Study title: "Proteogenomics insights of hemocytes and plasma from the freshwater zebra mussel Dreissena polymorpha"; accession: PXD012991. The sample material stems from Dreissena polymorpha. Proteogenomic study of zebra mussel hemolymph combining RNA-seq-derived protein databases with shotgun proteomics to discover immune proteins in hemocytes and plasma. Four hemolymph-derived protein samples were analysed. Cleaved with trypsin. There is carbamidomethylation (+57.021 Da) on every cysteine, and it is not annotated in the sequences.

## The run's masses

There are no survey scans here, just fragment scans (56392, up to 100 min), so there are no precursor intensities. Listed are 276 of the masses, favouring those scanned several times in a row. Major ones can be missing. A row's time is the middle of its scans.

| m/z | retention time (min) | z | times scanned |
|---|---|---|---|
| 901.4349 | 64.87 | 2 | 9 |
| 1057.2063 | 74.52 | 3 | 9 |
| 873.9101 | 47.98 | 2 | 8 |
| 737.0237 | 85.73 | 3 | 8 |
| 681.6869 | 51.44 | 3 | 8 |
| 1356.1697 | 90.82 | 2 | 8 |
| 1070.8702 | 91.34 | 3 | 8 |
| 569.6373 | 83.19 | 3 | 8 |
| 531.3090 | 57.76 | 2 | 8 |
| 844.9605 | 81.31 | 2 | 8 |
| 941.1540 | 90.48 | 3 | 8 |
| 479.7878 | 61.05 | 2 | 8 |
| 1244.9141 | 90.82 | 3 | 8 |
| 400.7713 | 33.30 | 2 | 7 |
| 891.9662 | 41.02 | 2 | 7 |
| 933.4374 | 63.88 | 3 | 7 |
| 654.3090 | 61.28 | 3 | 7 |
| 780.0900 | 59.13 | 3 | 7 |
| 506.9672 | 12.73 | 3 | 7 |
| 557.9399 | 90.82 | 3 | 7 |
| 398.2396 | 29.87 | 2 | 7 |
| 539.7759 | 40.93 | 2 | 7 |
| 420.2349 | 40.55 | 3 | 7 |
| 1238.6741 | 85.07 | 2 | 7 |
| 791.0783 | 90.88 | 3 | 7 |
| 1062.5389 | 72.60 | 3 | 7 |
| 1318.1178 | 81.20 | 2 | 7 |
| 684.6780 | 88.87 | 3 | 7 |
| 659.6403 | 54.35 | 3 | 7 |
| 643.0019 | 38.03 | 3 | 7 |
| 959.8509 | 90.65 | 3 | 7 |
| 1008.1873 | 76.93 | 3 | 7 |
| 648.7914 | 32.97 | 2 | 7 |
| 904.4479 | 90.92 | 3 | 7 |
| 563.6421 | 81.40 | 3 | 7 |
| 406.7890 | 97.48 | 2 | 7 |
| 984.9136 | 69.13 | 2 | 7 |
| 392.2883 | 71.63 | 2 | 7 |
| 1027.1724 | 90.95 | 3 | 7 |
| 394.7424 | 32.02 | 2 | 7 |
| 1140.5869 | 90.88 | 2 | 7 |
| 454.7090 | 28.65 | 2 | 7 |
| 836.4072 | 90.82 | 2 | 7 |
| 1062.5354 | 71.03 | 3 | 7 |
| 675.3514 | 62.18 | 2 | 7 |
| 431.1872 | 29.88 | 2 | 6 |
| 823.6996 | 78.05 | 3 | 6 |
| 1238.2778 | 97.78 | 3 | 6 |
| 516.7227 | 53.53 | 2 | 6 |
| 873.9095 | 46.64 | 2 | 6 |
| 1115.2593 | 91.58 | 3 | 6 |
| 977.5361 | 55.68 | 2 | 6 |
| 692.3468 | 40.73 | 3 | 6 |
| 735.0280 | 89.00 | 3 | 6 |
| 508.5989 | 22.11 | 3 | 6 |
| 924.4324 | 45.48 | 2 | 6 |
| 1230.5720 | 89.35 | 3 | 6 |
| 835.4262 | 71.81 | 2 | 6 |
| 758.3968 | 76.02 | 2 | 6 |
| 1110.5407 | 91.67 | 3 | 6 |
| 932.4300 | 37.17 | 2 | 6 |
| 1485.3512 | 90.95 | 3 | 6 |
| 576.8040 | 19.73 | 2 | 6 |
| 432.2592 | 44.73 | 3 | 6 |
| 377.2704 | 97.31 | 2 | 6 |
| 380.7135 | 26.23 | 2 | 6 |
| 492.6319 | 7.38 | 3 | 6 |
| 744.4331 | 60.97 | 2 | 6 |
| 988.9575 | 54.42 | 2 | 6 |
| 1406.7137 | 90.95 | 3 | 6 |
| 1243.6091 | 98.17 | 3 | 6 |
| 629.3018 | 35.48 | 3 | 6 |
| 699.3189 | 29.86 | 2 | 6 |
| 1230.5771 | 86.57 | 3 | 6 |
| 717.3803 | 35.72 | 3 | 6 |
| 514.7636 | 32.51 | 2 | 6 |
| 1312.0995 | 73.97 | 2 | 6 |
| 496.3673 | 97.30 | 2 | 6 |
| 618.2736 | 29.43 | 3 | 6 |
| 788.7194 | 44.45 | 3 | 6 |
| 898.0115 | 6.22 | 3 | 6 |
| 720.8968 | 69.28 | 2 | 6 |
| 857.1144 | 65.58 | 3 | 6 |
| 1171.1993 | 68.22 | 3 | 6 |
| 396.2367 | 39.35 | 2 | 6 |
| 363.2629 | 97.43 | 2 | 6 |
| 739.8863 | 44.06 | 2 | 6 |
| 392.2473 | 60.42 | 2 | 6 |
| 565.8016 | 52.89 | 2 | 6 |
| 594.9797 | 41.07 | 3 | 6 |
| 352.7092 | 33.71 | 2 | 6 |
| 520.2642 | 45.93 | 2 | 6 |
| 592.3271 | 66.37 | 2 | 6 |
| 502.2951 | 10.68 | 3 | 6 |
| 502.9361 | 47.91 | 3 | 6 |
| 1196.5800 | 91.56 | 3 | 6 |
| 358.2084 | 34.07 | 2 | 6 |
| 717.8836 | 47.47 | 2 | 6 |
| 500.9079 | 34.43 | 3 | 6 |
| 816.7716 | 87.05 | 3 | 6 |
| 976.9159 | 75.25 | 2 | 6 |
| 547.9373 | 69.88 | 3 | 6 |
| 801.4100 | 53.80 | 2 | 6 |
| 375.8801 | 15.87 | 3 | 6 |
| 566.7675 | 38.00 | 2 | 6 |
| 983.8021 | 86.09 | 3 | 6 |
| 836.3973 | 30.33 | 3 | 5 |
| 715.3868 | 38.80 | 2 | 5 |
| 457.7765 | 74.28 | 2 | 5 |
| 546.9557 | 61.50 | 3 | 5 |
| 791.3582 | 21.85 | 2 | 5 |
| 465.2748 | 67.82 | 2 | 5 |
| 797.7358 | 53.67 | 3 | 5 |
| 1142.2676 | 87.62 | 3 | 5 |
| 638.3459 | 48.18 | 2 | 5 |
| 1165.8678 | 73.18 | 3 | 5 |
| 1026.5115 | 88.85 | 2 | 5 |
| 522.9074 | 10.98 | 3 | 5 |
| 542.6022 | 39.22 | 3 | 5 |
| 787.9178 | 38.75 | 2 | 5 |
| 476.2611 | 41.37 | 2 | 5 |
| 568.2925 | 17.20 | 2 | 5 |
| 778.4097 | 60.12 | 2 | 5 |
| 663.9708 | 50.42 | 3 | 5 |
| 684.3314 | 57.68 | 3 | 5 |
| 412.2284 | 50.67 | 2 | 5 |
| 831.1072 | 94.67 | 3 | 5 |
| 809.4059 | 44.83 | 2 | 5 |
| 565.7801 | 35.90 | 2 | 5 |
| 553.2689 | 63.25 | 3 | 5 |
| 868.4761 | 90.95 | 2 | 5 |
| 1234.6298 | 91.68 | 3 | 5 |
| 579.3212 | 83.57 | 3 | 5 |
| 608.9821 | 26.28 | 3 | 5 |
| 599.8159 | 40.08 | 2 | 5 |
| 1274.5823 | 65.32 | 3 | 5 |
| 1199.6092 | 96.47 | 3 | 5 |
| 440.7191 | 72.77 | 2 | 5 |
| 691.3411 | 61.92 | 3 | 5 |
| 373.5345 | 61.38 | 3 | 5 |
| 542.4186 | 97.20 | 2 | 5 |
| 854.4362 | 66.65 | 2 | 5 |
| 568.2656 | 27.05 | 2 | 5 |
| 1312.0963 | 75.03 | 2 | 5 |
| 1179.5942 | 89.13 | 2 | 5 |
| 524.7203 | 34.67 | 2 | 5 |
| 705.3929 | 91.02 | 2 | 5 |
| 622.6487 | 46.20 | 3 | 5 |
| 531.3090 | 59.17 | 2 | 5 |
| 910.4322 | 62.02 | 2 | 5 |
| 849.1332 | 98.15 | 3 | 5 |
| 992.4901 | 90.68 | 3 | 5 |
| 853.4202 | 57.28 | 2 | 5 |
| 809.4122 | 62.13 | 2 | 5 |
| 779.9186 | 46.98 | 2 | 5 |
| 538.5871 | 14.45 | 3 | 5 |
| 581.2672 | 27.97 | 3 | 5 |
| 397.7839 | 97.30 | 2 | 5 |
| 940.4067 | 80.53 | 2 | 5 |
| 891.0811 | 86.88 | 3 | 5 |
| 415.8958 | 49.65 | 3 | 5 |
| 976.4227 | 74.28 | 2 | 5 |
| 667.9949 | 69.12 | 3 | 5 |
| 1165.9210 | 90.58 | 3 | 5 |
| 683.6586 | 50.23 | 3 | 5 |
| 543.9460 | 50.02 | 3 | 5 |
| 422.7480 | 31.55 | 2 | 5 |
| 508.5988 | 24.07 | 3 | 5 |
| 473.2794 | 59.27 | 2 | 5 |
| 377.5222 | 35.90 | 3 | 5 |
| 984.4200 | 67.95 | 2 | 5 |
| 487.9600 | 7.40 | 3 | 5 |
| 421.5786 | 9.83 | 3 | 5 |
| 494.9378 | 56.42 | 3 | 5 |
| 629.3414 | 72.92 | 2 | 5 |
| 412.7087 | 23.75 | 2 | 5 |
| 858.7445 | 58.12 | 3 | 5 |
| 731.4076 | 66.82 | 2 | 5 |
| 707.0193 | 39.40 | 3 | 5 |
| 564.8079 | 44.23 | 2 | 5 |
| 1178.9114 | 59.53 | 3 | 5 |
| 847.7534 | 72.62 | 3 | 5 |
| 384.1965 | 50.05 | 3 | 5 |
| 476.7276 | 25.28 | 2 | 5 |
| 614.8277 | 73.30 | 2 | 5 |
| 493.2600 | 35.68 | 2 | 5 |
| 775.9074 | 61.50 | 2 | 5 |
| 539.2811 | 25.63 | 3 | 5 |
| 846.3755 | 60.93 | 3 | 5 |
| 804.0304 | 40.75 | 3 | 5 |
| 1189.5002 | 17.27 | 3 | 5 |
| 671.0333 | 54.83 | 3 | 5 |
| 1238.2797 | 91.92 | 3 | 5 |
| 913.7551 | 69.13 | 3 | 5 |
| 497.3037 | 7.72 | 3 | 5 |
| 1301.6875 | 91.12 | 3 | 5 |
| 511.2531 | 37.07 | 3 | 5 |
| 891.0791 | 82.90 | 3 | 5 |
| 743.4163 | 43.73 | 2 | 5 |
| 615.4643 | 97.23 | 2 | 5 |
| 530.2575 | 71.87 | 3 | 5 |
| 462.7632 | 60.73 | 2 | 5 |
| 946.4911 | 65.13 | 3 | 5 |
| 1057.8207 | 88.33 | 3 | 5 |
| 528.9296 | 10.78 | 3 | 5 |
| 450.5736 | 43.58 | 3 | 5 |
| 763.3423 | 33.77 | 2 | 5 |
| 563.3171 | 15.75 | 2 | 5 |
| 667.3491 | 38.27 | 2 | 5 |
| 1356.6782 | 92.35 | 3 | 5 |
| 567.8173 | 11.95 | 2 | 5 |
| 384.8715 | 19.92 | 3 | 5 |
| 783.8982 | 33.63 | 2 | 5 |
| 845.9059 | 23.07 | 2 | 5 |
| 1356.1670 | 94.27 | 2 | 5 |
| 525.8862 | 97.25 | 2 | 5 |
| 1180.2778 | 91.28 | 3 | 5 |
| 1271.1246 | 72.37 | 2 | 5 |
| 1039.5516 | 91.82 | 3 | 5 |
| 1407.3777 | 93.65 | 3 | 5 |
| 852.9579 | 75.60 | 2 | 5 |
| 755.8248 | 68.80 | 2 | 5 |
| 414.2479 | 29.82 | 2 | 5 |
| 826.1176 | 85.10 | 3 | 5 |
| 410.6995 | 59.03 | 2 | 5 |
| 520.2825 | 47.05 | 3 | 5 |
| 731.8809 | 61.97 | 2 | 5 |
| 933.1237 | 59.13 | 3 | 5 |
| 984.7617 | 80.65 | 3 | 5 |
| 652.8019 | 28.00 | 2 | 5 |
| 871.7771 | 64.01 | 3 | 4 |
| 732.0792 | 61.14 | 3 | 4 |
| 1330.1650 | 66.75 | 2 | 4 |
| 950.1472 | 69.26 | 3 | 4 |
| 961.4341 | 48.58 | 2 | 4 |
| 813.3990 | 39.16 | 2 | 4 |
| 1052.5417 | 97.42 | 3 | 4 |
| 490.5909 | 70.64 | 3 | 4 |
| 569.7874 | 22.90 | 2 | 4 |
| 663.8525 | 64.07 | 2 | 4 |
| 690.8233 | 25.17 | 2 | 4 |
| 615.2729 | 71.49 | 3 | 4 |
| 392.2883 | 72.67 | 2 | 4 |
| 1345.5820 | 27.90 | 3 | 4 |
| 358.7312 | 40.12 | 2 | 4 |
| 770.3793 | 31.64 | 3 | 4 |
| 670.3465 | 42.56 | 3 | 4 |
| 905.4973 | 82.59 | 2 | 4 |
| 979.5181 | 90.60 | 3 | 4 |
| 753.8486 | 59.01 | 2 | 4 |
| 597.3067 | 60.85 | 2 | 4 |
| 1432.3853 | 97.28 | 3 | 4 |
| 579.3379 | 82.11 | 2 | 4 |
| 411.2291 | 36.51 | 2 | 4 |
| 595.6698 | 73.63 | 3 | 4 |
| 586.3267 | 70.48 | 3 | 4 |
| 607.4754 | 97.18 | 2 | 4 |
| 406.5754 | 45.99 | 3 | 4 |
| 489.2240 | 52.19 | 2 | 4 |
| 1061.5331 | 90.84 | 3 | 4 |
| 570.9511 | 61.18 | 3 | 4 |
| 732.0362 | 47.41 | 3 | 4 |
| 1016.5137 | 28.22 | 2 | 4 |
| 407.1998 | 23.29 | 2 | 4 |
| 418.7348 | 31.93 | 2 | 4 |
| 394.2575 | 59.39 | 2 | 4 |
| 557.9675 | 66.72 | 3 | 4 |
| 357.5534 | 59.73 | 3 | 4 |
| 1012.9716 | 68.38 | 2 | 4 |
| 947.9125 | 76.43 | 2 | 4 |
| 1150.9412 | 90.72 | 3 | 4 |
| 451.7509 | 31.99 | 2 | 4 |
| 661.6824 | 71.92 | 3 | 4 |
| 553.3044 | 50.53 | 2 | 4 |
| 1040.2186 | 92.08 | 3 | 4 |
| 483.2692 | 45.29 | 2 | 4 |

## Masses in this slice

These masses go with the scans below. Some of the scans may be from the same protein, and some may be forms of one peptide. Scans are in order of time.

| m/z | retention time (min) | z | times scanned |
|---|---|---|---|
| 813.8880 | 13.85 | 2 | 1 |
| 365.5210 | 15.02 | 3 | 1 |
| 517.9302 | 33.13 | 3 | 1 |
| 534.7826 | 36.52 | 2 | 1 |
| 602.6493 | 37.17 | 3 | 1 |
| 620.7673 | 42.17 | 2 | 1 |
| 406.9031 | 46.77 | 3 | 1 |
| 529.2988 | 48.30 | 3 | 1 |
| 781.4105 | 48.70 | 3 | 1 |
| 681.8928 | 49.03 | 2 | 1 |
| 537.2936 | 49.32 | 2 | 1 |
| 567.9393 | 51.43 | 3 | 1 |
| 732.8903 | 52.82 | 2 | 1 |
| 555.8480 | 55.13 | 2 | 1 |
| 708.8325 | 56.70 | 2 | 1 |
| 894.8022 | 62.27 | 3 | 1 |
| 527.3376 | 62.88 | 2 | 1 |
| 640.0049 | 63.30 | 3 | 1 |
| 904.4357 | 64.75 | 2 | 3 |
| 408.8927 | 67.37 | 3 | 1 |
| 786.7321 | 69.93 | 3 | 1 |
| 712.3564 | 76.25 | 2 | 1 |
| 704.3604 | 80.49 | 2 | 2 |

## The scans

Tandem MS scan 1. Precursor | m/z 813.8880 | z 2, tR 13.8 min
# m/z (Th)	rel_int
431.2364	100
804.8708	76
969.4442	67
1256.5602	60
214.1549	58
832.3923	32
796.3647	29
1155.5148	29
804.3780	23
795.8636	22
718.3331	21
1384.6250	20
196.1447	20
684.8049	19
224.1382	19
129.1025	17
What each peak is: y4 at 431.2364, y8 at 832.3923, y9 at 969.4442, y11 at 1155.5148, y12 at 1256.5602, y13 at 1384.6250, b2-H2O at 224.1382, a2 at 214.1549, prec-H2O(2+) at 804.3780, prec-NH3(2+) at 804.8708
Ranked matches:
#1 QIQTGEHNTADANAR isolated at M+1 (prob. 90%)
Source protein: Uncharacterized protein (DPMN_185132, A0A9D4DLL6)

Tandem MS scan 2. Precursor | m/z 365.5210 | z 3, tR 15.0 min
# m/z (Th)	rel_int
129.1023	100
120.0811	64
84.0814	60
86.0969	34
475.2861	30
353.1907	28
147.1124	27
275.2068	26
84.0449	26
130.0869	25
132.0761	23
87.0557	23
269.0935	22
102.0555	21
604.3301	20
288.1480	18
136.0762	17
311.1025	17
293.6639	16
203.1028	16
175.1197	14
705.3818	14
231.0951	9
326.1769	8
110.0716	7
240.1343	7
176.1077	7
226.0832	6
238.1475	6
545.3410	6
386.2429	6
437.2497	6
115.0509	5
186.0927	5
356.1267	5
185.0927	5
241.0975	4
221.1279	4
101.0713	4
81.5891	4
What each peak is: y1 at 147.1124, y2 at 275.2068, y4 at 475.2861, y4(2+) at 238.1475, y5 at 604.3301, y6 at 705.3818, y6(2+) at 353.1907, y1-H2O at 129.1023, y1-NH3 at 130.0869, y3-H2O at 386.2429, y5-H2O(2+) at 293.6639, b2-NH3 at 226.0832, a1 at 87.0557, E-H2O immonium at 84.0449, K-NH3 immonium at 84.0814, Q immonium at 101.0713, E immonium at 102.0555, F immonium at 120.0811
Ranked matches:
#1 NQFTEAEKK (prob. 99%)
Source protein: Glucosidase 2 subunit beta (DPMN_056755, A0A9D4CV50)

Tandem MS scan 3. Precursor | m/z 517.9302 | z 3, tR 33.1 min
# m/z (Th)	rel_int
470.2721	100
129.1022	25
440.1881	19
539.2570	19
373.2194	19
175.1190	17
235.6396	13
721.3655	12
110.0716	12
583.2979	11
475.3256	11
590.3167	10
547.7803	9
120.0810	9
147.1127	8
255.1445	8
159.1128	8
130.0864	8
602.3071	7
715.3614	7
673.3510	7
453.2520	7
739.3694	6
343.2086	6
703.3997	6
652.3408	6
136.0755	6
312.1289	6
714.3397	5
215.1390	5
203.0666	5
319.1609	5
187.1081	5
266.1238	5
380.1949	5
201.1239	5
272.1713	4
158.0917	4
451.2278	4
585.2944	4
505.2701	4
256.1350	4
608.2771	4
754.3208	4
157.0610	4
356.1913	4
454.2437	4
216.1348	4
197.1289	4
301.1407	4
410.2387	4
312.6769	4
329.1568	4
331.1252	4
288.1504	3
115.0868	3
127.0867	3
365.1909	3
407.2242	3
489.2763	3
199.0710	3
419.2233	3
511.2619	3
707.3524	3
What each peak is: y1 at 175.1190, y3 at 373.2194, y4 at 470.2721, y4(2+) at 235.6396, y5 at 585.2944, y6 at 714.3397, b3 at 312.1289, b4 at 440.1881, b5 at 539.2570, b6 at 652.3408, b7 at 739.3694, y1-NH3 at 158.0917, y3-NH3 at 356.1913, b2-H2O at 157.0610, b7-H2O at 721.3655, a5 at 511.2619, int SV-CO at 159.1128, int SV at 187.1081, int LS at 201.1239, int HQ at 266.1238, int HQV at 365.1909, H immonium at 110.0716
Ranked matches:
#1 SSHQVLSVEDPPTR (prob. 99%)
Source protein: Electron transfer flavoprotein subunit beta (DPMN_075817, A0A9D3YIV6)

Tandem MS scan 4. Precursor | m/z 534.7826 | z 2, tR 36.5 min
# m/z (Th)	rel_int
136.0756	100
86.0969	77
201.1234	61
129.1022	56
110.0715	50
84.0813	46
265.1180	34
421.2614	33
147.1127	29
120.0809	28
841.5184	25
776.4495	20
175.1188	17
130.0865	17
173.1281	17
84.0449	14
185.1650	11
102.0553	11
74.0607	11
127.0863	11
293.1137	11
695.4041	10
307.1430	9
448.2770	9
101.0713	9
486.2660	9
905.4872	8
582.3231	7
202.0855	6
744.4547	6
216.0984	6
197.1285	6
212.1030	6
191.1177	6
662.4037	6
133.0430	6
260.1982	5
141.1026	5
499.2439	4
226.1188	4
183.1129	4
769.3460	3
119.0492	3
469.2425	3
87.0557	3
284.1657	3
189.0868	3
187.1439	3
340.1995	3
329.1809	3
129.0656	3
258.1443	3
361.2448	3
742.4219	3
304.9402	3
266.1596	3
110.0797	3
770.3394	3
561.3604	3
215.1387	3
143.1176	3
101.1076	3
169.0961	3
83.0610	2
What each peak is: y1 at 147.1127, y2 at 260.1982, y3 at 361.2448, y4 at 448.2770, y5 at 561.3604, y6 at 662.4037, y7 at 776.4495, y8 at 905.4872, b2 at 293.1137, y1-H2O at 129.1022, y1-NH3 at 130.0865, a2 at 265.1180, int NTL at 329.1809, T immonium at 74.0607, E-H2O immonium at 84.0449, K-NH3 immonium at 84.0813, L/I immonium at 86.0969, N immonium at 87.0557, K immonium at 101.1076, E immonium at 102.0553, Y immonium at 136.0756
Ranked matches:
#1 YENTLSTIK (prob. 99%)
Source protein: Uncharacterized protein (DPMN_185132, A0A9D4DLL6)

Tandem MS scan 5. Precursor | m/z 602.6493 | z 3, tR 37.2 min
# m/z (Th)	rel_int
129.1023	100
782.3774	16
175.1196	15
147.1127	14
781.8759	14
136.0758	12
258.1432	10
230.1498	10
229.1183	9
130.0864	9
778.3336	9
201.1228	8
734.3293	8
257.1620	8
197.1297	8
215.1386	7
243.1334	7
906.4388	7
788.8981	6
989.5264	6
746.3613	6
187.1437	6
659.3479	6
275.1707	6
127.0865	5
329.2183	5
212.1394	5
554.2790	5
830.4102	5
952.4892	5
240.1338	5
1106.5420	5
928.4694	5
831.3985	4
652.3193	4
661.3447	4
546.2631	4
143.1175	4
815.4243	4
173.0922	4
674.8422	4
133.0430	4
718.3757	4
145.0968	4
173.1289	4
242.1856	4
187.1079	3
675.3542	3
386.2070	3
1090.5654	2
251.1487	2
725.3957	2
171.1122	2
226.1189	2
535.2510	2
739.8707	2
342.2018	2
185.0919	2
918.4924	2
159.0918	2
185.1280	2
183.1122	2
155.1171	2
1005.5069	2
What each peak is: y1 at 147.1127, y2 at 275.1707, y4 at 535.2510, y6 at 778.3336, y7 at 906.4388, y8 at 1005.5069, y9 at 1106.5420, y11(2+) at 674.8422, y13(2+) at 788.8981, b2 at 230.1498, b3 at 329.2183, b14(2+) at 830.4102, y1-H2O at 129.1023, y1-NH3 at 130.0864, y2-H2O at 257.1620, y2-NH3 at 258.1432, y3-H2O at 386.2070, b2-H2O at 212.1394, int VEL at 342.2018
Ranked matches:
#1 TKVELETVKNEMEQK (prob. 99%)
Source protein: Glucosidase 2 subunit beta (DPMN_056755, A0A9D4CV50)

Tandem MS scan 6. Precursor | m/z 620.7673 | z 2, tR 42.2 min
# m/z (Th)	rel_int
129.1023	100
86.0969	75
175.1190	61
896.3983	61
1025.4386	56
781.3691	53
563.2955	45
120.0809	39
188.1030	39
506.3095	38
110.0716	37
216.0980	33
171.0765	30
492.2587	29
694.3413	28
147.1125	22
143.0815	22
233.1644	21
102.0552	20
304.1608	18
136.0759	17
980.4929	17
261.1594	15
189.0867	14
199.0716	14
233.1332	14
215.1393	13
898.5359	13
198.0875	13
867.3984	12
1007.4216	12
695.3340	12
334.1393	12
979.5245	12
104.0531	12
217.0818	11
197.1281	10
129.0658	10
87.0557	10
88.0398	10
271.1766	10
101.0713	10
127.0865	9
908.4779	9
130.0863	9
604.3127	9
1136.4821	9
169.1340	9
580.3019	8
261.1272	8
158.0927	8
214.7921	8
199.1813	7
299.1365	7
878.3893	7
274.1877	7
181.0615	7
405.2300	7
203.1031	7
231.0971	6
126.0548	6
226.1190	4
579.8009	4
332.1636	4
What each peak is: y1 at 175.1190, y2 at 274.1877, y3 at 405.2300, y4 at 492.2587, y5 at 563.2955, y6 at 694.3413, y7 at 781.3691, y8 at 896.3983, y9 at 1025.4386, b2 at 216.0980, y1-NH3 at 158.0927, y8-H2O at 878.3893, y9-H2O at 1007.4216, b2-H2O at 198.0875, b2-NH3 at 199.0716, a1 at 87.0557, a2 at 188.1030, D immonium at 88.0398, E immonium at 102.0552, M immonium at 104.0531
Ranked matches:
#1 NTEDSMASMVR (prob. 99%)
Source protein: Lethal giant larvae homologue 2 domain-containing protein (DPMN_035225, A0A9D4RMQ0)

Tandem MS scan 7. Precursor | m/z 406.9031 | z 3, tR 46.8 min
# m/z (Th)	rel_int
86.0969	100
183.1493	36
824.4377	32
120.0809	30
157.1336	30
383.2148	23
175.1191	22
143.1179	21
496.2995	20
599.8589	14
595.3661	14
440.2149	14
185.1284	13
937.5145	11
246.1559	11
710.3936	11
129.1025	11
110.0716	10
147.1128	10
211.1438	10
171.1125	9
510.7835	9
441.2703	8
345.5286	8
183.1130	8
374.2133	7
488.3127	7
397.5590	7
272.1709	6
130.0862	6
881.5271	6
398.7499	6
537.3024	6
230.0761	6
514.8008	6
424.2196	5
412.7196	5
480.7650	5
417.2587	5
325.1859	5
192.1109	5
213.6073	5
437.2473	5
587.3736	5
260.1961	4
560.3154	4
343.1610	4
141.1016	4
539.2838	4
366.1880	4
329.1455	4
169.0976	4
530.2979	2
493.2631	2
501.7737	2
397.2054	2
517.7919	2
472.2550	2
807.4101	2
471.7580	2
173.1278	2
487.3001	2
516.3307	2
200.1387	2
What each peak is: y1 at 175.1191, y2 at 246.1559, y3 at 383.2148, y3(2+) at 192.1109, y4 at 496.2995, y5 at 595.3661, y6 at 710.3936, y7 at 824.4377, y7(2+) at 412.7196, y8 at 937.5145, y9(2+) at 517.7919, y9(3+) at 345.5286, b2 at 185.1284, y3-NH3 at 366.1880, y7-NH3 at 807.4101, a2 at 157.1336, int AP-CO at 141.1016, int AP at 169.0976, int PL-CO at 183.1493, int PL at 211.1438, int ND at 230.0761, int PLN at 325.1859, int NDV at 329.1455, int LND at 343.1610, int PLND at 440.2149, int PLNDV at 539.2838, L/I immonium at 86.0969, H immonium at 110.0716
Ranked matches:
#1 IAPLNDVIHAR (prob. 99%)
Source protein: Uncharacterized protein (DPMN_185132, A0A9D4DLL6)
Another precursor seems to contribute: RFLVSQLAAGR, charge 3, m/z 406.58; its peaks: y4 at 374.2133, b3 at 417.2587, y5 at 487.3001, b4 at 516.3307

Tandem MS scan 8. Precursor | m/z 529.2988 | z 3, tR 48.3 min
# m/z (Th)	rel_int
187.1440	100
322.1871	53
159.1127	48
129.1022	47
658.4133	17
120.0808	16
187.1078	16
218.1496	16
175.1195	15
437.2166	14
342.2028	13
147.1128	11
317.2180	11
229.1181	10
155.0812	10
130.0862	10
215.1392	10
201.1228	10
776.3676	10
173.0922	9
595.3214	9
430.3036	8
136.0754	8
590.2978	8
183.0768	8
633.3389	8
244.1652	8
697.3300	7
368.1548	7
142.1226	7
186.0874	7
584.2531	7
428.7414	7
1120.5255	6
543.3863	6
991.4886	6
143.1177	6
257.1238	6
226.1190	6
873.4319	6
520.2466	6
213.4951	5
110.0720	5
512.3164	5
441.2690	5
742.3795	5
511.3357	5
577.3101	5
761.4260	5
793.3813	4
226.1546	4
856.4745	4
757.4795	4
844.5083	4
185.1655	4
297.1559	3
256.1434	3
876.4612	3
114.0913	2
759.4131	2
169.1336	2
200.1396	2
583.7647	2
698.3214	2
What each peak is: y1 at 147.1128, y2 at 218.1496, y3 at 317.2180, y3(2+) at 159.1127, y4 at 430.3036, y5 at 543.3863, y6 at 658.4133, y7 at 757.4795, y8 at 844.5083, b7 at 742.3795, y1-H2O at 129.1022, y1-NH3 at 130.0862, y2-H2O at 200.1396, y2-NH3 at 201.1228, b2-H2O at 183.0768, b4-H2O at 368.1548, b6-H2O at 595.3214, a2 at 173.0922, int AGQ at 257.1238, int DLL at 342.2028, int VDLL at 441.2690
Ranked matches:
#1 EAGQKVESVDLLVAK (prob. 99%)
Source protein: Electron transfer flavoprotein subunit beta (DPMN_075817, A0A9D3YIV6)

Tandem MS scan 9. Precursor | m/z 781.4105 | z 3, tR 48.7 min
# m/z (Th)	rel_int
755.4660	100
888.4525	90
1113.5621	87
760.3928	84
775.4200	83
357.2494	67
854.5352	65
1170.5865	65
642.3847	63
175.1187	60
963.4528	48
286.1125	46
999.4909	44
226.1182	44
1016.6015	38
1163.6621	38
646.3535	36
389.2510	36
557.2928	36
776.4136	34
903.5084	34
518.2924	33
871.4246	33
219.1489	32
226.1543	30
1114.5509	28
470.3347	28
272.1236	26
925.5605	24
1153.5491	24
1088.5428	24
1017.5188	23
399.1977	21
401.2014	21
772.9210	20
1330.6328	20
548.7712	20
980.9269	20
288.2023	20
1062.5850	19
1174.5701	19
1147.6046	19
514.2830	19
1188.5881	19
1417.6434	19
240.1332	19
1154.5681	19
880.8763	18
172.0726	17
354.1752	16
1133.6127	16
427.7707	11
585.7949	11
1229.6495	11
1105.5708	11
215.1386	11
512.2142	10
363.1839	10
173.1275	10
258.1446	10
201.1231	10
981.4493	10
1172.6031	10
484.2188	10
What each peak is: y1 at 175.1187, y2 at 288.2023, y3 at 389.2510, y4 at 518.2924, y5 at 646.3535, y6 at 760.3928, y7 at 888.4525, y9 at 1113.5621, y9(2+) at 557.2928, y10 at 1170.5865, y10(2+) at 585.7949, y12 at 1417.6434, b6 at 642.3847, b7 at 755.4660, b8 at 854.5352, b8(2+) at 427.7707, b9 at 925.5605, b12 at 1229.6495, y7-NH3 at 871.4246, y8-NH3 at 999.4909, y9-NH3(2+) at 548.7712, y10-NH3 at 1153.5491, int TL at 215.1386, int PQ at 226.1182, int VAS-H2O at 240.1332, int VAS at 258.1446, int PQQ at 354.1752, int LASE at 401.2014
Ranked matches:
#1 KLASEIIVASCGPQQNQETLR (prob. 99%)
Source protein: Electron transfer flavoprotein subunit beta (DPMN_075817, A0A9D3YIV6)
Another precursor seems to contribute: NGNLFLKPTLTSEK, charge 2, m/z 781.43; its peaks: b2 at 172.0726, b3 at 286.1125, b4 at 399.1977, y7 at 775.4200, y8 at 903.5084, y9 at 1016.6015, y10 at 1163.6621

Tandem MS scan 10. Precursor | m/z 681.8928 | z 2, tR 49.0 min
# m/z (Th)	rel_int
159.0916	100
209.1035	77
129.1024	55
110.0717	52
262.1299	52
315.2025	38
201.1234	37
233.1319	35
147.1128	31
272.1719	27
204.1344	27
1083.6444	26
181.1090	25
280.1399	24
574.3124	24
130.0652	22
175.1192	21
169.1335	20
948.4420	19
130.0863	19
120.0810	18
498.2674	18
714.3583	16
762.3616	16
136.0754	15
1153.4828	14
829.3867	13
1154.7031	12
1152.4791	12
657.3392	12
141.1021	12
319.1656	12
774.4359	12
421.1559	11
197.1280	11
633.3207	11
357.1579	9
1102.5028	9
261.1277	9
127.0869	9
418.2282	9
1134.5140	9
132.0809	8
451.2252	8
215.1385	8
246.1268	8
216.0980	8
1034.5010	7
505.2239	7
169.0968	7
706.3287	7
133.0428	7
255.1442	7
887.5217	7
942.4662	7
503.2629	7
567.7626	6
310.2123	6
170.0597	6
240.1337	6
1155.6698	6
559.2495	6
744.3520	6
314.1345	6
What each peak is: y1 at 147.1128, y2 at 204.1344, y3 at 319.1656, y4 at 418.2282, y6 at 574.3124, y8 at 774.4359, y9 at 887.5217, y11 at 1083.6444, b2 at 209.1035, b3 at 280.1399, y1-H2O at 129.1024, y1-NH3 at 130.0863, b3-H2O at 262.1299, a2 at 181.1090, int AAP at 240.1337, int PVI at 310.2123, H immonium at 110.0717
Ranked matches:
#1 HAAPVISIGVVDGK (prob. 99%)
Source protein: Lethal giant larvae homologue 2 domain-containing protein (DPMN_035225, A0A9D4RMQ0)

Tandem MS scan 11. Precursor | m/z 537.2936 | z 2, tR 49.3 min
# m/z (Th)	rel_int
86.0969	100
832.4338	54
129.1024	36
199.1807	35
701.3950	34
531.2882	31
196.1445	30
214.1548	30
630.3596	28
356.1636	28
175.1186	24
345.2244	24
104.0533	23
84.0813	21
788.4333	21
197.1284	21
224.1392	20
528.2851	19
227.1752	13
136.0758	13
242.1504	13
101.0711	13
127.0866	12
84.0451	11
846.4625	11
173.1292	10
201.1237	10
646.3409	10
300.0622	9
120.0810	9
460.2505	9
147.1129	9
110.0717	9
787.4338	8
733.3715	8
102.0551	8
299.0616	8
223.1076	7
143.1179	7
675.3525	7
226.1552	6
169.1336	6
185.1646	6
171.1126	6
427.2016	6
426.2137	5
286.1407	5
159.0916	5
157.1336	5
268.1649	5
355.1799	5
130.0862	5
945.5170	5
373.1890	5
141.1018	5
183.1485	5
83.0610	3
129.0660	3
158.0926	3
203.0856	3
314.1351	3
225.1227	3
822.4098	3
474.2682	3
What each peak is: y1 at 175.1186, y3 at 345.2244, y4 at 460.2505, y5 at 531.2882, y6 at 630.3596, y7 at 701.3950, y8 at 832.4338, y9 at 945.5170, b2 at 242.1504, b3 at 373.1890, y1-NH3 at 158.0926, b2-H2O at 224.1392, b2-NH3 at 225.1227, b3-H2O at 355.1799, b3-NH3 at 356.1636, b4-H2O at 426.2137, b4-NH3 at 427.2016, a1 at 101.0711, a2 at 214.1548, prec-H2O(2+) at 528.2851, int AV-CO at 143.1179, int AV at 171.1126, int MA at 203.0856, int VAD at 286.1407, Q-NH3 immonium at 84.0451, L/I immonium at 86.0969, M immonium at 104.0533
Ranked matches:
#1 QLMAVADVAR (prob. 99%)
Source protein: Glucosidase 2 subunit beta (DPMN_056755, A0A9D4CV50)

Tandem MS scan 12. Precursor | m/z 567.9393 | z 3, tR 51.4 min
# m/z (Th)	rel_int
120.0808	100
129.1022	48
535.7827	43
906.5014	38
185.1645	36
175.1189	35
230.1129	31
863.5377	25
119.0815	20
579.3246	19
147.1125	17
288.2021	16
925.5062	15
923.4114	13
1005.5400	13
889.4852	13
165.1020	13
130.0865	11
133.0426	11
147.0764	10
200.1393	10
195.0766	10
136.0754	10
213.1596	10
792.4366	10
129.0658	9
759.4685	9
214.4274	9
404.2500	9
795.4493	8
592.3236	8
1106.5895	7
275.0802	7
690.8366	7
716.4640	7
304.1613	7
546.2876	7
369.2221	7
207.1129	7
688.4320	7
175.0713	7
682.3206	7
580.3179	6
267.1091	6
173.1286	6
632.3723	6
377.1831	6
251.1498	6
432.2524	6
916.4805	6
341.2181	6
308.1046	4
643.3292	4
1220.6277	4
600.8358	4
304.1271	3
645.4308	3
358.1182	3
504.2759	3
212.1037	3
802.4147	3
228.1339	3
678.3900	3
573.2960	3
What each peak is: y1 at 175.1189, y2 at 304.1613, y3 at 432.2524, y4 at 579.3246, y5 at 678.3900, y6 at 792.4366, y8 at 1005.5400, y9 at 1106.5895, y10 at 1220.6277, y11(2+) at 690.8366, b2 at 175.0713, y11-NH3(2+) at 682.3206, b3-H2O at 304.1271, a2 at 147.0764, F immonium at 120.0808, C(cam) immonium at 133.0426
Ranked matches:
#1 SSFCNTVNNVFKER (prob. 99%)
Source protein: TLDc domain-containing protein (DPMN_152212, A0A9D4FHW1)

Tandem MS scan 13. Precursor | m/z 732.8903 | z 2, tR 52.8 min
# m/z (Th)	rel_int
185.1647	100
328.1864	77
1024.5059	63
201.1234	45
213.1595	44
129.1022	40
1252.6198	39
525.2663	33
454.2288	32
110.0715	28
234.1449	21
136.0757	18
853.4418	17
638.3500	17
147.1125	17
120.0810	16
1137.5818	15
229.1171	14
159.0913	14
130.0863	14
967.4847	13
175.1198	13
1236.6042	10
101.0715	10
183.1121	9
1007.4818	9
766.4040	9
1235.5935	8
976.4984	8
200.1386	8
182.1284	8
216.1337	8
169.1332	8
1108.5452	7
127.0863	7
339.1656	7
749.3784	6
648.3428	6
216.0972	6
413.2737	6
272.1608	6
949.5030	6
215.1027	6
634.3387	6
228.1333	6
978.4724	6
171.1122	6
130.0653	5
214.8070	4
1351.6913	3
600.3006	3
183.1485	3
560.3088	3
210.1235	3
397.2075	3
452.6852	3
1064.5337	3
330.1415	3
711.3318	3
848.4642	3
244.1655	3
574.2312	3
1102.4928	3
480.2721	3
What each peak is: y1 at 147.1125, y2 at 234.1449, y3 at 397.2075, y4 at 454.2288, y5 at 525.2663, y6 at 638.3500, y7 at 766.4040, y8 at 853.4418, y9 at 967.4847, y10 at 1024.5059, y11 at 1137.5818, y12 at 1252.6198, y13 at 1351.6913, b2 at 213.1595, b3 at 328.1864, y1-H2O at 129.1022, y1-NH3 at 130.0863, y2-H2O at 216.1337, y7-NH3 at 749.3784, y10-NH3 at 1007.4818, y12-NH3 at 1235.5935, a2 at 185.1647, int IG at 171.1122, int DI-CO at 201.1234, int VD at 215.1027, int SQ at 216.0972, int DI at 229.1171, int NSQ at 330.1415, Q immonium at 101.0715, Y immonium at 136.0757, y12-NH3+i at 1236.6042
Ranked matches:
#1 IVDIGNSQLAGYSK (prob. 99%)
Source protein: Lethal giant larvae homologue 2 domain-containing protein (DPMN_035225, A0A9D4RMQ0)

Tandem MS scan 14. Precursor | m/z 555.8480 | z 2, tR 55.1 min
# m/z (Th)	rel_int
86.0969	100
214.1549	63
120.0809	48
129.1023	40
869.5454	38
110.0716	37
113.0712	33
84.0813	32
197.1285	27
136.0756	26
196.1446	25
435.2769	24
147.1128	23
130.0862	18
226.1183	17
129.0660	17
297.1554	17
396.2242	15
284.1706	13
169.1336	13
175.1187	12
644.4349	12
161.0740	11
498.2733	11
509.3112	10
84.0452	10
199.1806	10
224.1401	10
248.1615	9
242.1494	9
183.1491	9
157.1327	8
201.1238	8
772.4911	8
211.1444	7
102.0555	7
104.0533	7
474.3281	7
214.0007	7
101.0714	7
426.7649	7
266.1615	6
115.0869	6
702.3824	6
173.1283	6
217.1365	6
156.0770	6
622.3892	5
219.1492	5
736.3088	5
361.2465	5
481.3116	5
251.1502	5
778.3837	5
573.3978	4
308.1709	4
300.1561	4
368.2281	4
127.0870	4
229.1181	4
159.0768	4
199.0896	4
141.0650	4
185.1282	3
What each peak is: y1 at 147.1128, y2 at 248.1615, y3 at 361.2465, y4 at 474.3281, y5 at 573.3978, y6 at 644.4349, y7 at 772.4911, y8 at 869.5454, y8(2+) at 435.2769, b2 at 242.1494, y1-H2O at 129.1023, y1-NH3 at 130.0862, y8-NH3(2+) at 426.7649, b2-H2O at 224.1401, a1 at 101.0714, a2 at 214.1549, int PQA at 297.1554, int PQAV at 396.2242, int PQAVL at 509.3112, int PQAVLL at 622.3892, Q-NH3 immonium at 84.0452, K-NH3 immonium at 84.0813, L/I immonium at 86.0969
Ranked matches:
#1 QIPQAVLLTK (prob. 99%)
Source protein: a variant or close relative of TLDc domain-containing protein (DPMN_152212, A0A9D4FHW1)

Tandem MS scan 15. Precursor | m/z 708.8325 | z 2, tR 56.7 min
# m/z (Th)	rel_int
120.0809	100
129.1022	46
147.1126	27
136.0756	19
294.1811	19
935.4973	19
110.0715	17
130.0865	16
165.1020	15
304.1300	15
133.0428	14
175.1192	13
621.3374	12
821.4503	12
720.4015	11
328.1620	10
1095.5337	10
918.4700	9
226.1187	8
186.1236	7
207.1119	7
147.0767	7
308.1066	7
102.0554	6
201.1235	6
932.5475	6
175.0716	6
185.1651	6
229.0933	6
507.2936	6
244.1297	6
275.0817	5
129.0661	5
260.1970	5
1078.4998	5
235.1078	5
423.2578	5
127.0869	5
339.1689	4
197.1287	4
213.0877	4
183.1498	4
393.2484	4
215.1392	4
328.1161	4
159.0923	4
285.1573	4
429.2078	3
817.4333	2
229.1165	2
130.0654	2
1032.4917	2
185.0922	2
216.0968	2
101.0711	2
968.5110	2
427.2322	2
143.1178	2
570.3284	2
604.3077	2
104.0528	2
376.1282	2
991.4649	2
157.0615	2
Relative to scan 12, this peptide measures about 285.15 Da lighter. The peaks in common include scan 12's b2. Moved by the same mass: that scan's y3 to 147.1126 (y1 here), y4 to 294.1811 (y2 here), y5 to 393.2484 (y3 here), y6 to 507.2936 (y4 here), y8 to 720.4015 (y6 here).
What each peak is: y1 at 147.1126, y2 at 294.1811, y3 at 393.2484, y4 at 507.2936, y5 at 621.3374, y6 at 720.4015, y7 at 821.4503, y8 at 935.4973, y9 at 1095.5337, b2 at 175.0716, y1-H2O at 129.1022, y1-NH3 at 130.0865, y5-NH3 at 604.3077, y8-NH3 at 918.4700, y9-NH3 at 1078.4998, b2-H2O at 157.0615, b3-H2O at 304.1300, a2 at 147.0767, int TV at 201.1235, int SF-CO at 207.1119, int NT at 216.0968, int NN at 229.0933, int SF at 235.1078, int CN at 275.0817, int FC at 308.1066, int VNN at 328.1620, int CNT at 376.1282, int VNNV at 427.2322, int NTVN at 429.2078, F immonium at 120.0809, C(cam) immonium at 133.0428
Ranked matches:
#1 SSFCNTVNNVFK (prob. 99%)
Source protein: TLDc domain-containing protein (DPMN_152212, A0A9D4FHW1)

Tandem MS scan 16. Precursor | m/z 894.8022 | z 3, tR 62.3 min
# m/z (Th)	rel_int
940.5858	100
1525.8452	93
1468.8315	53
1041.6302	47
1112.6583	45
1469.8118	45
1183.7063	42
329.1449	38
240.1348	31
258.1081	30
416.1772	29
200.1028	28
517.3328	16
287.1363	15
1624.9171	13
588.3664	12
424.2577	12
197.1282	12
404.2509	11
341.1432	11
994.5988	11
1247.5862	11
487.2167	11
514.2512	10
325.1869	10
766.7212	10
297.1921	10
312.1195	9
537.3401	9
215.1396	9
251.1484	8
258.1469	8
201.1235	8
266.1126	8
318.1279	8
What each peak is: no ion series assigned
Ranked matches: unknown

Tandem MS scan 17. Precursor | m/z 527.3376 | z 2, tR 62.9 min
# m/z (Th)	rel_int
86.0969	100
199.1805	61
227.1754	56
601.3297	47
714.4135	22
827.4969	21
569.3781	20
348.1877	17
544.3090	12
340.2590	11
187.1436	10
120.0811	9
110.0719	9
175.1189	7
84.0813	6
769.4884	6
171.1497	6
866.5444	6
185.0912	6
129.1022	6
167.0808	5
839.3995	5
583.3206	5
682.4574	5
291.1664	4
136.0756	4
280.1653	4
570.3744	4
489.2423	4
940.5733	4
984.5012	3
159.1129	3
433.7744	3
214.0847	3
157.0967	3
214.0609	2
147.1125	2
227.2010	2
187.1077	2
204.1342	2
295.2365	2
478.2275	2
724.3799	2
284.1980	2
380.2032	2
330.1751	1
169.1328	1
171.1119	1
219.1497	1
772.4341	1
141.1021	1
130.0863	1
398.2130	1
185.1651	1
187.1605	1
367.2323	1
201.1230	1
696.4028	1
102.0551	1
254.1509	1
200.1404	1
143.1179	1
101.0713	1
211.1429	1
What each peak is: y1 at 147.1125, y2 at 204.1342, y3 at 291.1664, y4 at 348.1877, y6 at 544.3090, y7 at 601.3297, y8 at 714.4135, y9 at 827.4969, y10 at 940.5733, b2 at 227.1754, b3 at 340.2590, y1-H2O at 129.1022, y1-NH3 at 130.0863, y2-NH3 at 187.1077, y4-H2O at 330.1751, y7-H2O at 583.3206, y8-H2O at 696.4028, a2 at 199.1805, int IG-CO at 143.1179, int VG at 157.0967, int IG at 171.1119, int GPV at 254.1509, int LIG at 284.1980, int IGPV at 367.2323, K-NH3 immonium at 84.0813, L/I immonium at 86.0969
Ranked matches:
#1 ILLIGPVGSGK (prob. 99%)
Source protein: TLDc domain-containing protein (DPMN_152212, A0A9D4FHW1)
Another precursor seems to contribute: VSPSLPILAR, charge 2, m/z 526.83; its peaks: y1 at 175.1189, y5 at 569.3781, y6 at 682.4574, y7 at 769.4884, y8 at 866.5444

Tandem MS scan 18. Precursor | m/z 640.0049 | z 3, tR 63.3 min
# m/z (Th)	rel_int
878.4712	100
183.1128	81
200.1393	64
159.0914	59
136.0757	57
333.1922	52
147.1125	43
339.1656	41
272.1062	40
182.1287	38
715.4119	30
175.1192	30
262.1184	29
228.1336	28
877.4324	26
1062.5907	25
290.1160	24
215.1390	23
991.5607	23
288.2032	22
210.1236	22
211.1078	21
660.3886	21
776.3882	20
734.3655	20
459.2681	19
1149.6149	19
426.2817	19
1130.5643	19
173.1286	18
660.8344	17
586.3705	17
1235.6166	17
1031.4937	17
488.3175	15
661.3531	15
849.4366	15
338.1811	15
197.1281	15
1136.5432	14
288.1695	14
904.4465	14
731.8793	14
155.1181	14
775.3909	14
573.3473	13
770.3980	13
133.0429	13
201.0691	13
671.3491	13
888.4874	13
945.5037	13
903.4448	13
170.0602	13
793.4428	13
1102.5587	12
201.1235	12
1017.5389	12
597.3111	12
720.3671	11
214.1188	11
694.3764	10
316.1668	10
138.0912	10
What each peak is: y1 at 147.1125, y2 at 333.1922, y9 at 1136.5432, y10 at 1235.6166, y12(2+) at 731.8793, b2 at 228.1336, y2-NH3 at 316.1668, b2-H2O at 210.1236, b2-NH3 at 211.1078, b3-H2O at 338.1811, b3-NH3 at 339.1656, b12-H2O(2+) at 660.8344, b13-H2O(2+) at 734.3655, b15-NH3(2+) at 877.4324, a2 at 200.1393, W immonium at 159.0914
Ranked matches:
#1 QVQVNIVGDRDNFVWK isolated at M+1 (prob. 90%)
Source protein: Lethal giant larvae homologue 2 domain-containing protein (DPMN_035225, A0A9D4RMQ0)

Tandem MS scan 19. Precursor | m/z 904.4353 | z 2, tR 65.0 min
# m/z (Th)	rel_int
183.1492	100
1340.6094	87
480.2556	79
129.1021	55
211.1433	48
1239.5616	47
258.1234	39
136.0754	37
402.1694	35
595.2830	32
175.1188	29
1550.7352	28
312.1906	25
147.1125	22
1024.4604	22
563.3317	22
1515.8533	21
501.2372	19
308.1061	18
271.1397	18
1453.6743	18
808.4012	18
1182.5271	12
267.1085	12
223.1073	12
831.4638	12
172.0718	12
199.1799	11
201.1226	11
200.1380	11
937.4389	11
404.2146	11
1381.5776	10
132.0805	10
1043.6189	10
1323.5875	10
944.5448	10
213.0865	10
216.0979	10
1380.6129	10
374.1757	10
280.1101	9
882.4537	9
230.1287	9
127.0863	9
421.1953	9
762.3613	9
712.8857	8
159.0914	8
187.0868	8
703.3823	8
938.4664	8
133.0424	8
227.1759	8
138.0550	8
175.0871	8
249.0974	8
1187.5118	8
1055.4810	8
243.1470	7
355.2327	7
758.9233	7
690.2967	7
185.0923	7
What each peak is: y1 at 175.1188, y4 at 480.2556, y5 at 595.2830, y7 at 808.4012, y8 at 937.4389, y9 at 1024.4604, y11 at 1182.5271, y12 at 1239.5616, y13 at 1340.6094, y14 at 1453.6743, y15 at 1550.7352, b2 at 258.1234, y13-NH3 at 1323.5875, a2 at 230.1287, int TGG at 216.0979, int PIT at 312.1906, W immonium at 159.0914
Ranked matches:
#1 AWPITGGTSENVN[+0.9840]GFTR (prob. 99%)
Source protein: Lethal giant larvae homologue 2 domain-containing protein (DPMN_035225, A0A9D4RMQ0)

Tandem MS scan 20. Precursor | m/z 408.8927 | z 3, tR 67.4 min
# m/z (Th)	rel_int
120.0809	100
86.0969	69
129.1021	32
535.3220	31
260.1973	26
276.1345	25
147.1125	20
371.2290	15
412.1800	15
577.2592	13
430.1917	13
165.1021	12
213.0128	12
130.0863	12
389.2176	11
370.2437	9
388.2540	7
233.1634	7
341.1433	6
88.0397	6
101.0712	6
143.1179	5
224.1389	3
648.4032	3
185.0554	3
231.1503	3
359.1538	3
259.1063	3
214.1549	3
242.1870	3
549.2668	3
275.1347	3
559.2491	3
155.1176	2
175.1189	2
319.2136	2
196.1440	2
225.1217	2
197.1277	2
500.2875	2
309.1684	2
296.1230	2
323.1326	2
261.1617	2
What each peak is: y1 at 147.1125, y2 at 260.1973, y3 at 388.2540, y4 at 535.3220, y5 at 648.4032, b3 at 359.1538, b4 at 430.1917, b5 at 577.2592, y1-H2O at 129.1021, y1-NH3 at 130.0863, y2-H2O at 242.1870, y3-H2O at 370.2437, y3-NH3 at 371.2290, b3-H2O at 341.1433, b4-H2O at 412.1800, b5-H2O at 559.2491, a1 at 88.0397, a5 at 549.2668, int FQ at 276.1345, int LFQ at 389.2176, L/I immonium at 86.0969, Q immonium at 101.0712, F immonium at 120.0809
Ranked matches:
#1 DDKAFLFQLK (prob. 99%)
Source protein: TLDc domain-containing protein (DPMN_152212, A0A9D4FHW1)

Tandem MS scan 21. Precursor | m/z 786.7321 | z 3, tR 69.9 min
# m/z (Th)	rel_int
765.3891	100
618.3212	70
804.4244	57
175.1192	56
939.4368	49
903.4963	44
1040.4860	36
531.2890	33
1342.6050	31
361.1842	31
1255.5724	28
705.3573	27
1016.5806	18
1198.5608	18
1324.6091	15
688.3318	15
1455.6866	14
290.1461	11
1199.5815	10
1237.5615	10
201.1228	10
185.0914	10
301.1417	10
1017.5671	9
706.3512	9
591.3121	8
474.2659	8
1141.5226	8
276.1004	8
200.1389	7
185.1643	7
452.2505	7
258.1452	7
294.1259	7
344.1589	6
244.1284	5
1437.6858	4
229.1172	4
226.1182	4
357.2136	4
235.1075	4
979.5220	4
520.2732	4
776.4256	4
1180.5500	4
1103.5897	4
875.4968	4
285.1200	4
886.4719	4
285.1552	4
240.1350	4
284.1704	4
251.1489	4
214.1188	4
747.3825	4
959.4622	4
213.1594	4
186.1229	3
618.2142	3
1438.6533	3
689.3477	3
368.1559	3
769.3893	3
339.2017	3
What each peak is: no ion series assigned
Ranked matches: unassigned

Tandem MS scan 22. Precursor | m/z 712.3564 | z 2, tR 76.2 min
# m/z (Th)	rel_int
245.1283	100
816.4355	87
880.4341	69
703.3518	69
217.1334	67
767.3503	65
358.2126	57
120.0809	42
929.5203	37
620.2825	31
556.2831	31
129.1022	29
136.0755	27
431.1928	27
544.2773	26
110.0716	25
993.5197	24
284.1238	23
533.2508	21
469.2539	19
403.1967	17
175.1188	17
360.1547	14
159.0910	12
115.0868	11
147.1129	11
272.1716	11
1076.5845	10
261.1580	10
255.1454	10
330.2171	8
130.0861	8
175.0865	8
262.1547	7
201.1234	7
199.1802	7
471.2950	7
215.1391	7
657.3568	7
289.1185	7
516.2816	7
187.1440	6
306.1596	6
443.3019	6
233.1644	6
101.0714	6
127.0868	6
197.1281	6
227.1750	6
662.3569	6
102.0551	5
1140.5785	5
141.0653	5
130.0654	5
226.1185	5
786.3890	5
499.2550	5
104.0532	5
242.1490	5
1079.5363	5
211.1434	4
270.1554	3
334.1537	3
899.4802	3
What each peak is: y1 at 175.1188, y2 at 272.1716, y5 at 533.2508, y6 at 620.2825, y7 at 767.3503, y8 at 880.4341, y9 at 993.5197, y10 at 1140.5785, b3 at 284.1238, b4 at 431.1928, b5 at 544.2773, b6 at 657.3568, y2-NH3 at 255.1454, y5-CH4SO at 469.2539, y6-CH4SO at 556.2831, y8-CH4SO at 816.4355, y9-CH4SO at 929.5203, y10-CH4SO at 1076.5845, a4 at 403.1967, a5 at 516.2816, prec-H2O(2+) at 703.3518, int PFI at 358.2126, int DPF at 360.1547, int PFII at 471.2950, M immonium at 104.0532, F immonium at 120.0809
Ranked matches:
#1 ADPFIIFSGGM[+15.9949]PR (prob. 99%)
Source protein: Lethal giant larvae homologue 2 domain-containing protein (DPMN_035225, A0A9D4RMQ0)

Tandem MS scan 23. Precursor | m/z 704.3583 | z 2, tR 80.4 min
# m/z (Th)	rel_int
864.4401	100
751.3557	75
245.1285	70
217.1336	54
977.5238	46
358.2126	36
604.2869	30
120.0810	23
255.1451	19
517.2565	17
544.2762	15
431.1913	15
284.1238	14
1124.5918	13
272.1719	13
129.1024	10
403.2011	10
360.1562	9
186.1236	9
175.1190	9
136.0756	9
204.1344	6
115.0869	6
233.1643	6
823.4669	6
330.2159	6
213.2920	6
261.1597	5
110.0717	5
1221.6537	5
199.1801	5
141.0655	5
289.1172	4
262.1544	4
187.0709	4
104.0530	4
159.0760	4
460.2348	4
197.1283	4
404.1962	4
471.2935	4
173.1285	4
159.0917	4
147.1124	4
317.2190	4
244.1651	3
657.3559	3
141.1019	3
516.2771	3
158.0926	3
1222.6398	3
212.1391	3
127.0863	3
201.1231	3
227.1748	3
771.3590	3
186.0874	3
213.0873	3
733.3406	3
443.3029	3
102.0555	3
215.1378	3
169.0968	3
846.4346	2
Relative to scan 22, the neutral mass is about 16.00 Da lighter. Recurring here: that scan's b3, b4, b5, b6, y1 and y2. Moved by the same mass: that scan's y5 to 517.2565, y6 to 604.2869, y7 to 751.3557, y8 to 864.4401, y9 to 977.5238.
What each peak is: y1 at 175.1190, y2 at 272.1719, y4 at 460.2348, y5 at 517.2565, y6 at 604.2869, y7 at 751.3557, y8 at 864.4401, y9 at 977.5238, y10 at 1124.5918, y11 at 1221.6537, b2 at 187.0709, b3 at 284.1238, b4 at 431.1913, b5 at 544.2762, b6 at 657.3559, y1-NH3 at 158.0926, y2-NH3 at 255.1451, y7-H2O at 733.3406, y8-H2O at 846.4346, a2 at 159.0760, int II-CO at 199.1801, int DP at 213.0873, int PF-CO at 217.1336, int II at 227.1748, int FI-CO at 233.1643, int PF at 245.1285, int FI at 261.1597, int PFI at 358.2126, int DPF at 360.1562, int PFII at 471.2935, M immonium at 104.0530, F immonium at 120.0810
Ranked matches:
#1 ADPFIIFSGGMPR (prob. 99%)
Source protein: Lethal giant larvae homologue 2 domain-containing protein (DPMN_035225, A0A9D4RMQ0)

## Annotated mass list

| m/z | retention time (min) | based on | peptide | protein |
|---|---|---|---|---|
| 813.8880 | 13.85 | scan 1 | QIQTGEHNTADANAR isolated at M+1 | Uncharacterized protein (A0A9D4DLL6) |
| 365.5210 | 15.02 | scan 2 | NQFTEAEKK | Glucosidase 2 subunit beta (A0A9D4CV50) |
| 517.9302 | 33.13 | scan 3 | SSHQVLSVEDPPTR | Electron transfer flavoprotein subunit beta (A0A9D3YIV6) |
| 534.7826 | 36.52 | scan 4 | YENTLSTIK | Uncharacterized protein (A0A9D4DLL6) |
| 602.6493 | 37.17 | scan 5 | TKVELETVKNEMEQK | Glucosidase 2 subunit beta (A0A9D4CV50) |
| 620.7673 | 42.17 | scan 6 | NTEDSMASMVR | Lethal giant larvae homologue 2 domain-containing protein (A0A9D4RMQ0) |
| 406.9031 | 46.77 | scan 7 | IAPLNDVIHAR | Uncharacterized protein (A0A9D4DLL6) |
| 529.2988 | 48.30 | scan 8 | EAGQKVESVDLLVAK | Electron transfer flavoprotein subunit beta (A0A9D3YIV6) |
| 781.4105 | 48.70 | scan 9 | KLASEIIVASCGPQQNQETLR | Electron transfer flavoprotein subunit beta (A0A9D3YIV6) |
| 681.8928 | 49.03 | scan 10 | HAAPVISIGVVDGK | Lethal giant larvae homologue 2 domain-containing protein (A0A9D4RMQ0) |
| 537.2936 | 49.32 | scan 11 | QLMAVADVAR | Glucosidase 2 subunit beta (A0A9D4CV50) |
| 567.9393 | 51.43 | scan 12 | SSFCNTVNNVFKER | TLDc domain-containing protein (A0A9D4FHW1) |
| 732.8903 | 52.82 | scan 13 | IVDIGNSQLAGYSK | Lethal giant larvae homologue 2 domain-containing protein (A0A9D4RMQ0) |
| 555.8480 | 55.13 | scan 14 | QIPQAVLLTK | a variant or close relative of TLDc domain-containing protein (A0A9D4FHW1) |
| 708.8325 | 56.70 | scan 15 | SSFCNTVNNVFK | TLDc domain-containing protein (A0A9D4FHW1) |
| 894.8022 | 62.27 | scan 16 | unassigned | - |
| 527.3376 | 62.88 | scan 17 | ILLIGPVGSGK | TLDc domain-containing protein (A0A9D4FHW1) |
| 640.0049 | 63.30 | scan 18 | QVQVNIVGDRDNFVWK isolated at M+1 | Lethal giant larvae homologue 2 domain-containing protein (A0A9D4RMQ0) |
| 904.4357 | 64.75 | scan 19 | AWPITGGTSENVN[+0.9840]GFTR | Lethal giant larvae homologue 2 domain-containing protein (A0A9D4RMQ0) |
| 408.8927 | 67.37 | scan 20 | DDKAFLFQLK | TLDc domain-containing protein (A0A9D4FHW1) |
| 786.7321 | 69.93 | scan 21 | unassigned | - |
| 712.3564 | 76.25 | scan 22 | ADPFIIFSGGM[+15.9949]PR | Lethal giant larvae homologue 2 domain-containing protein (A0A9D4RMQ0) |
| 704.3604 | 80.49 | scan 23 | ADPFIIFSGGMPR | Lethal giant larvae homologue 2 domain-containing protein (A0A9D4RMQ0) |

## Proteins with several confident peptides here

- Scans 1, 4 and 7: 3 peptides of Uncharacterized protein (DPMN_185132, A0A9D4DLL6). These scans cover residues 156-175 and 251-265 of its 744 residues.
- Scans 2, 5 and 11: 3 peptides of Glucosidase 2 subunit beta (DPMN_056755, A0A9D4CV50). These scans cover residues 138-152 and 331-349 of its 491 residues.
- Scans 3, 8 and 9: 3 peptides of Electron transfer flavoprotein subunit beta (DPMN_075817, A0A9D3YIV6). These scans cover residues 56-76 and 220-248 of its 257 residues.
- Scans 6, 10, 13, 18, 19, 22 and 23: 6 peptides of Lethal giant larvae homologue 2 domain-containing protein (DPMN_035225, A0A9D4RMQ0). These scans cover residues 288-300, 404-417, 419-435, 543-558, 715-725 and 783-796 of its 1100 residues.
- Scans 12, 14, 15, 17 and 20: 5 peptides of TLDc domain-containing protein (DPMN_152212, A0A9D4FHW1) or of its close relatives.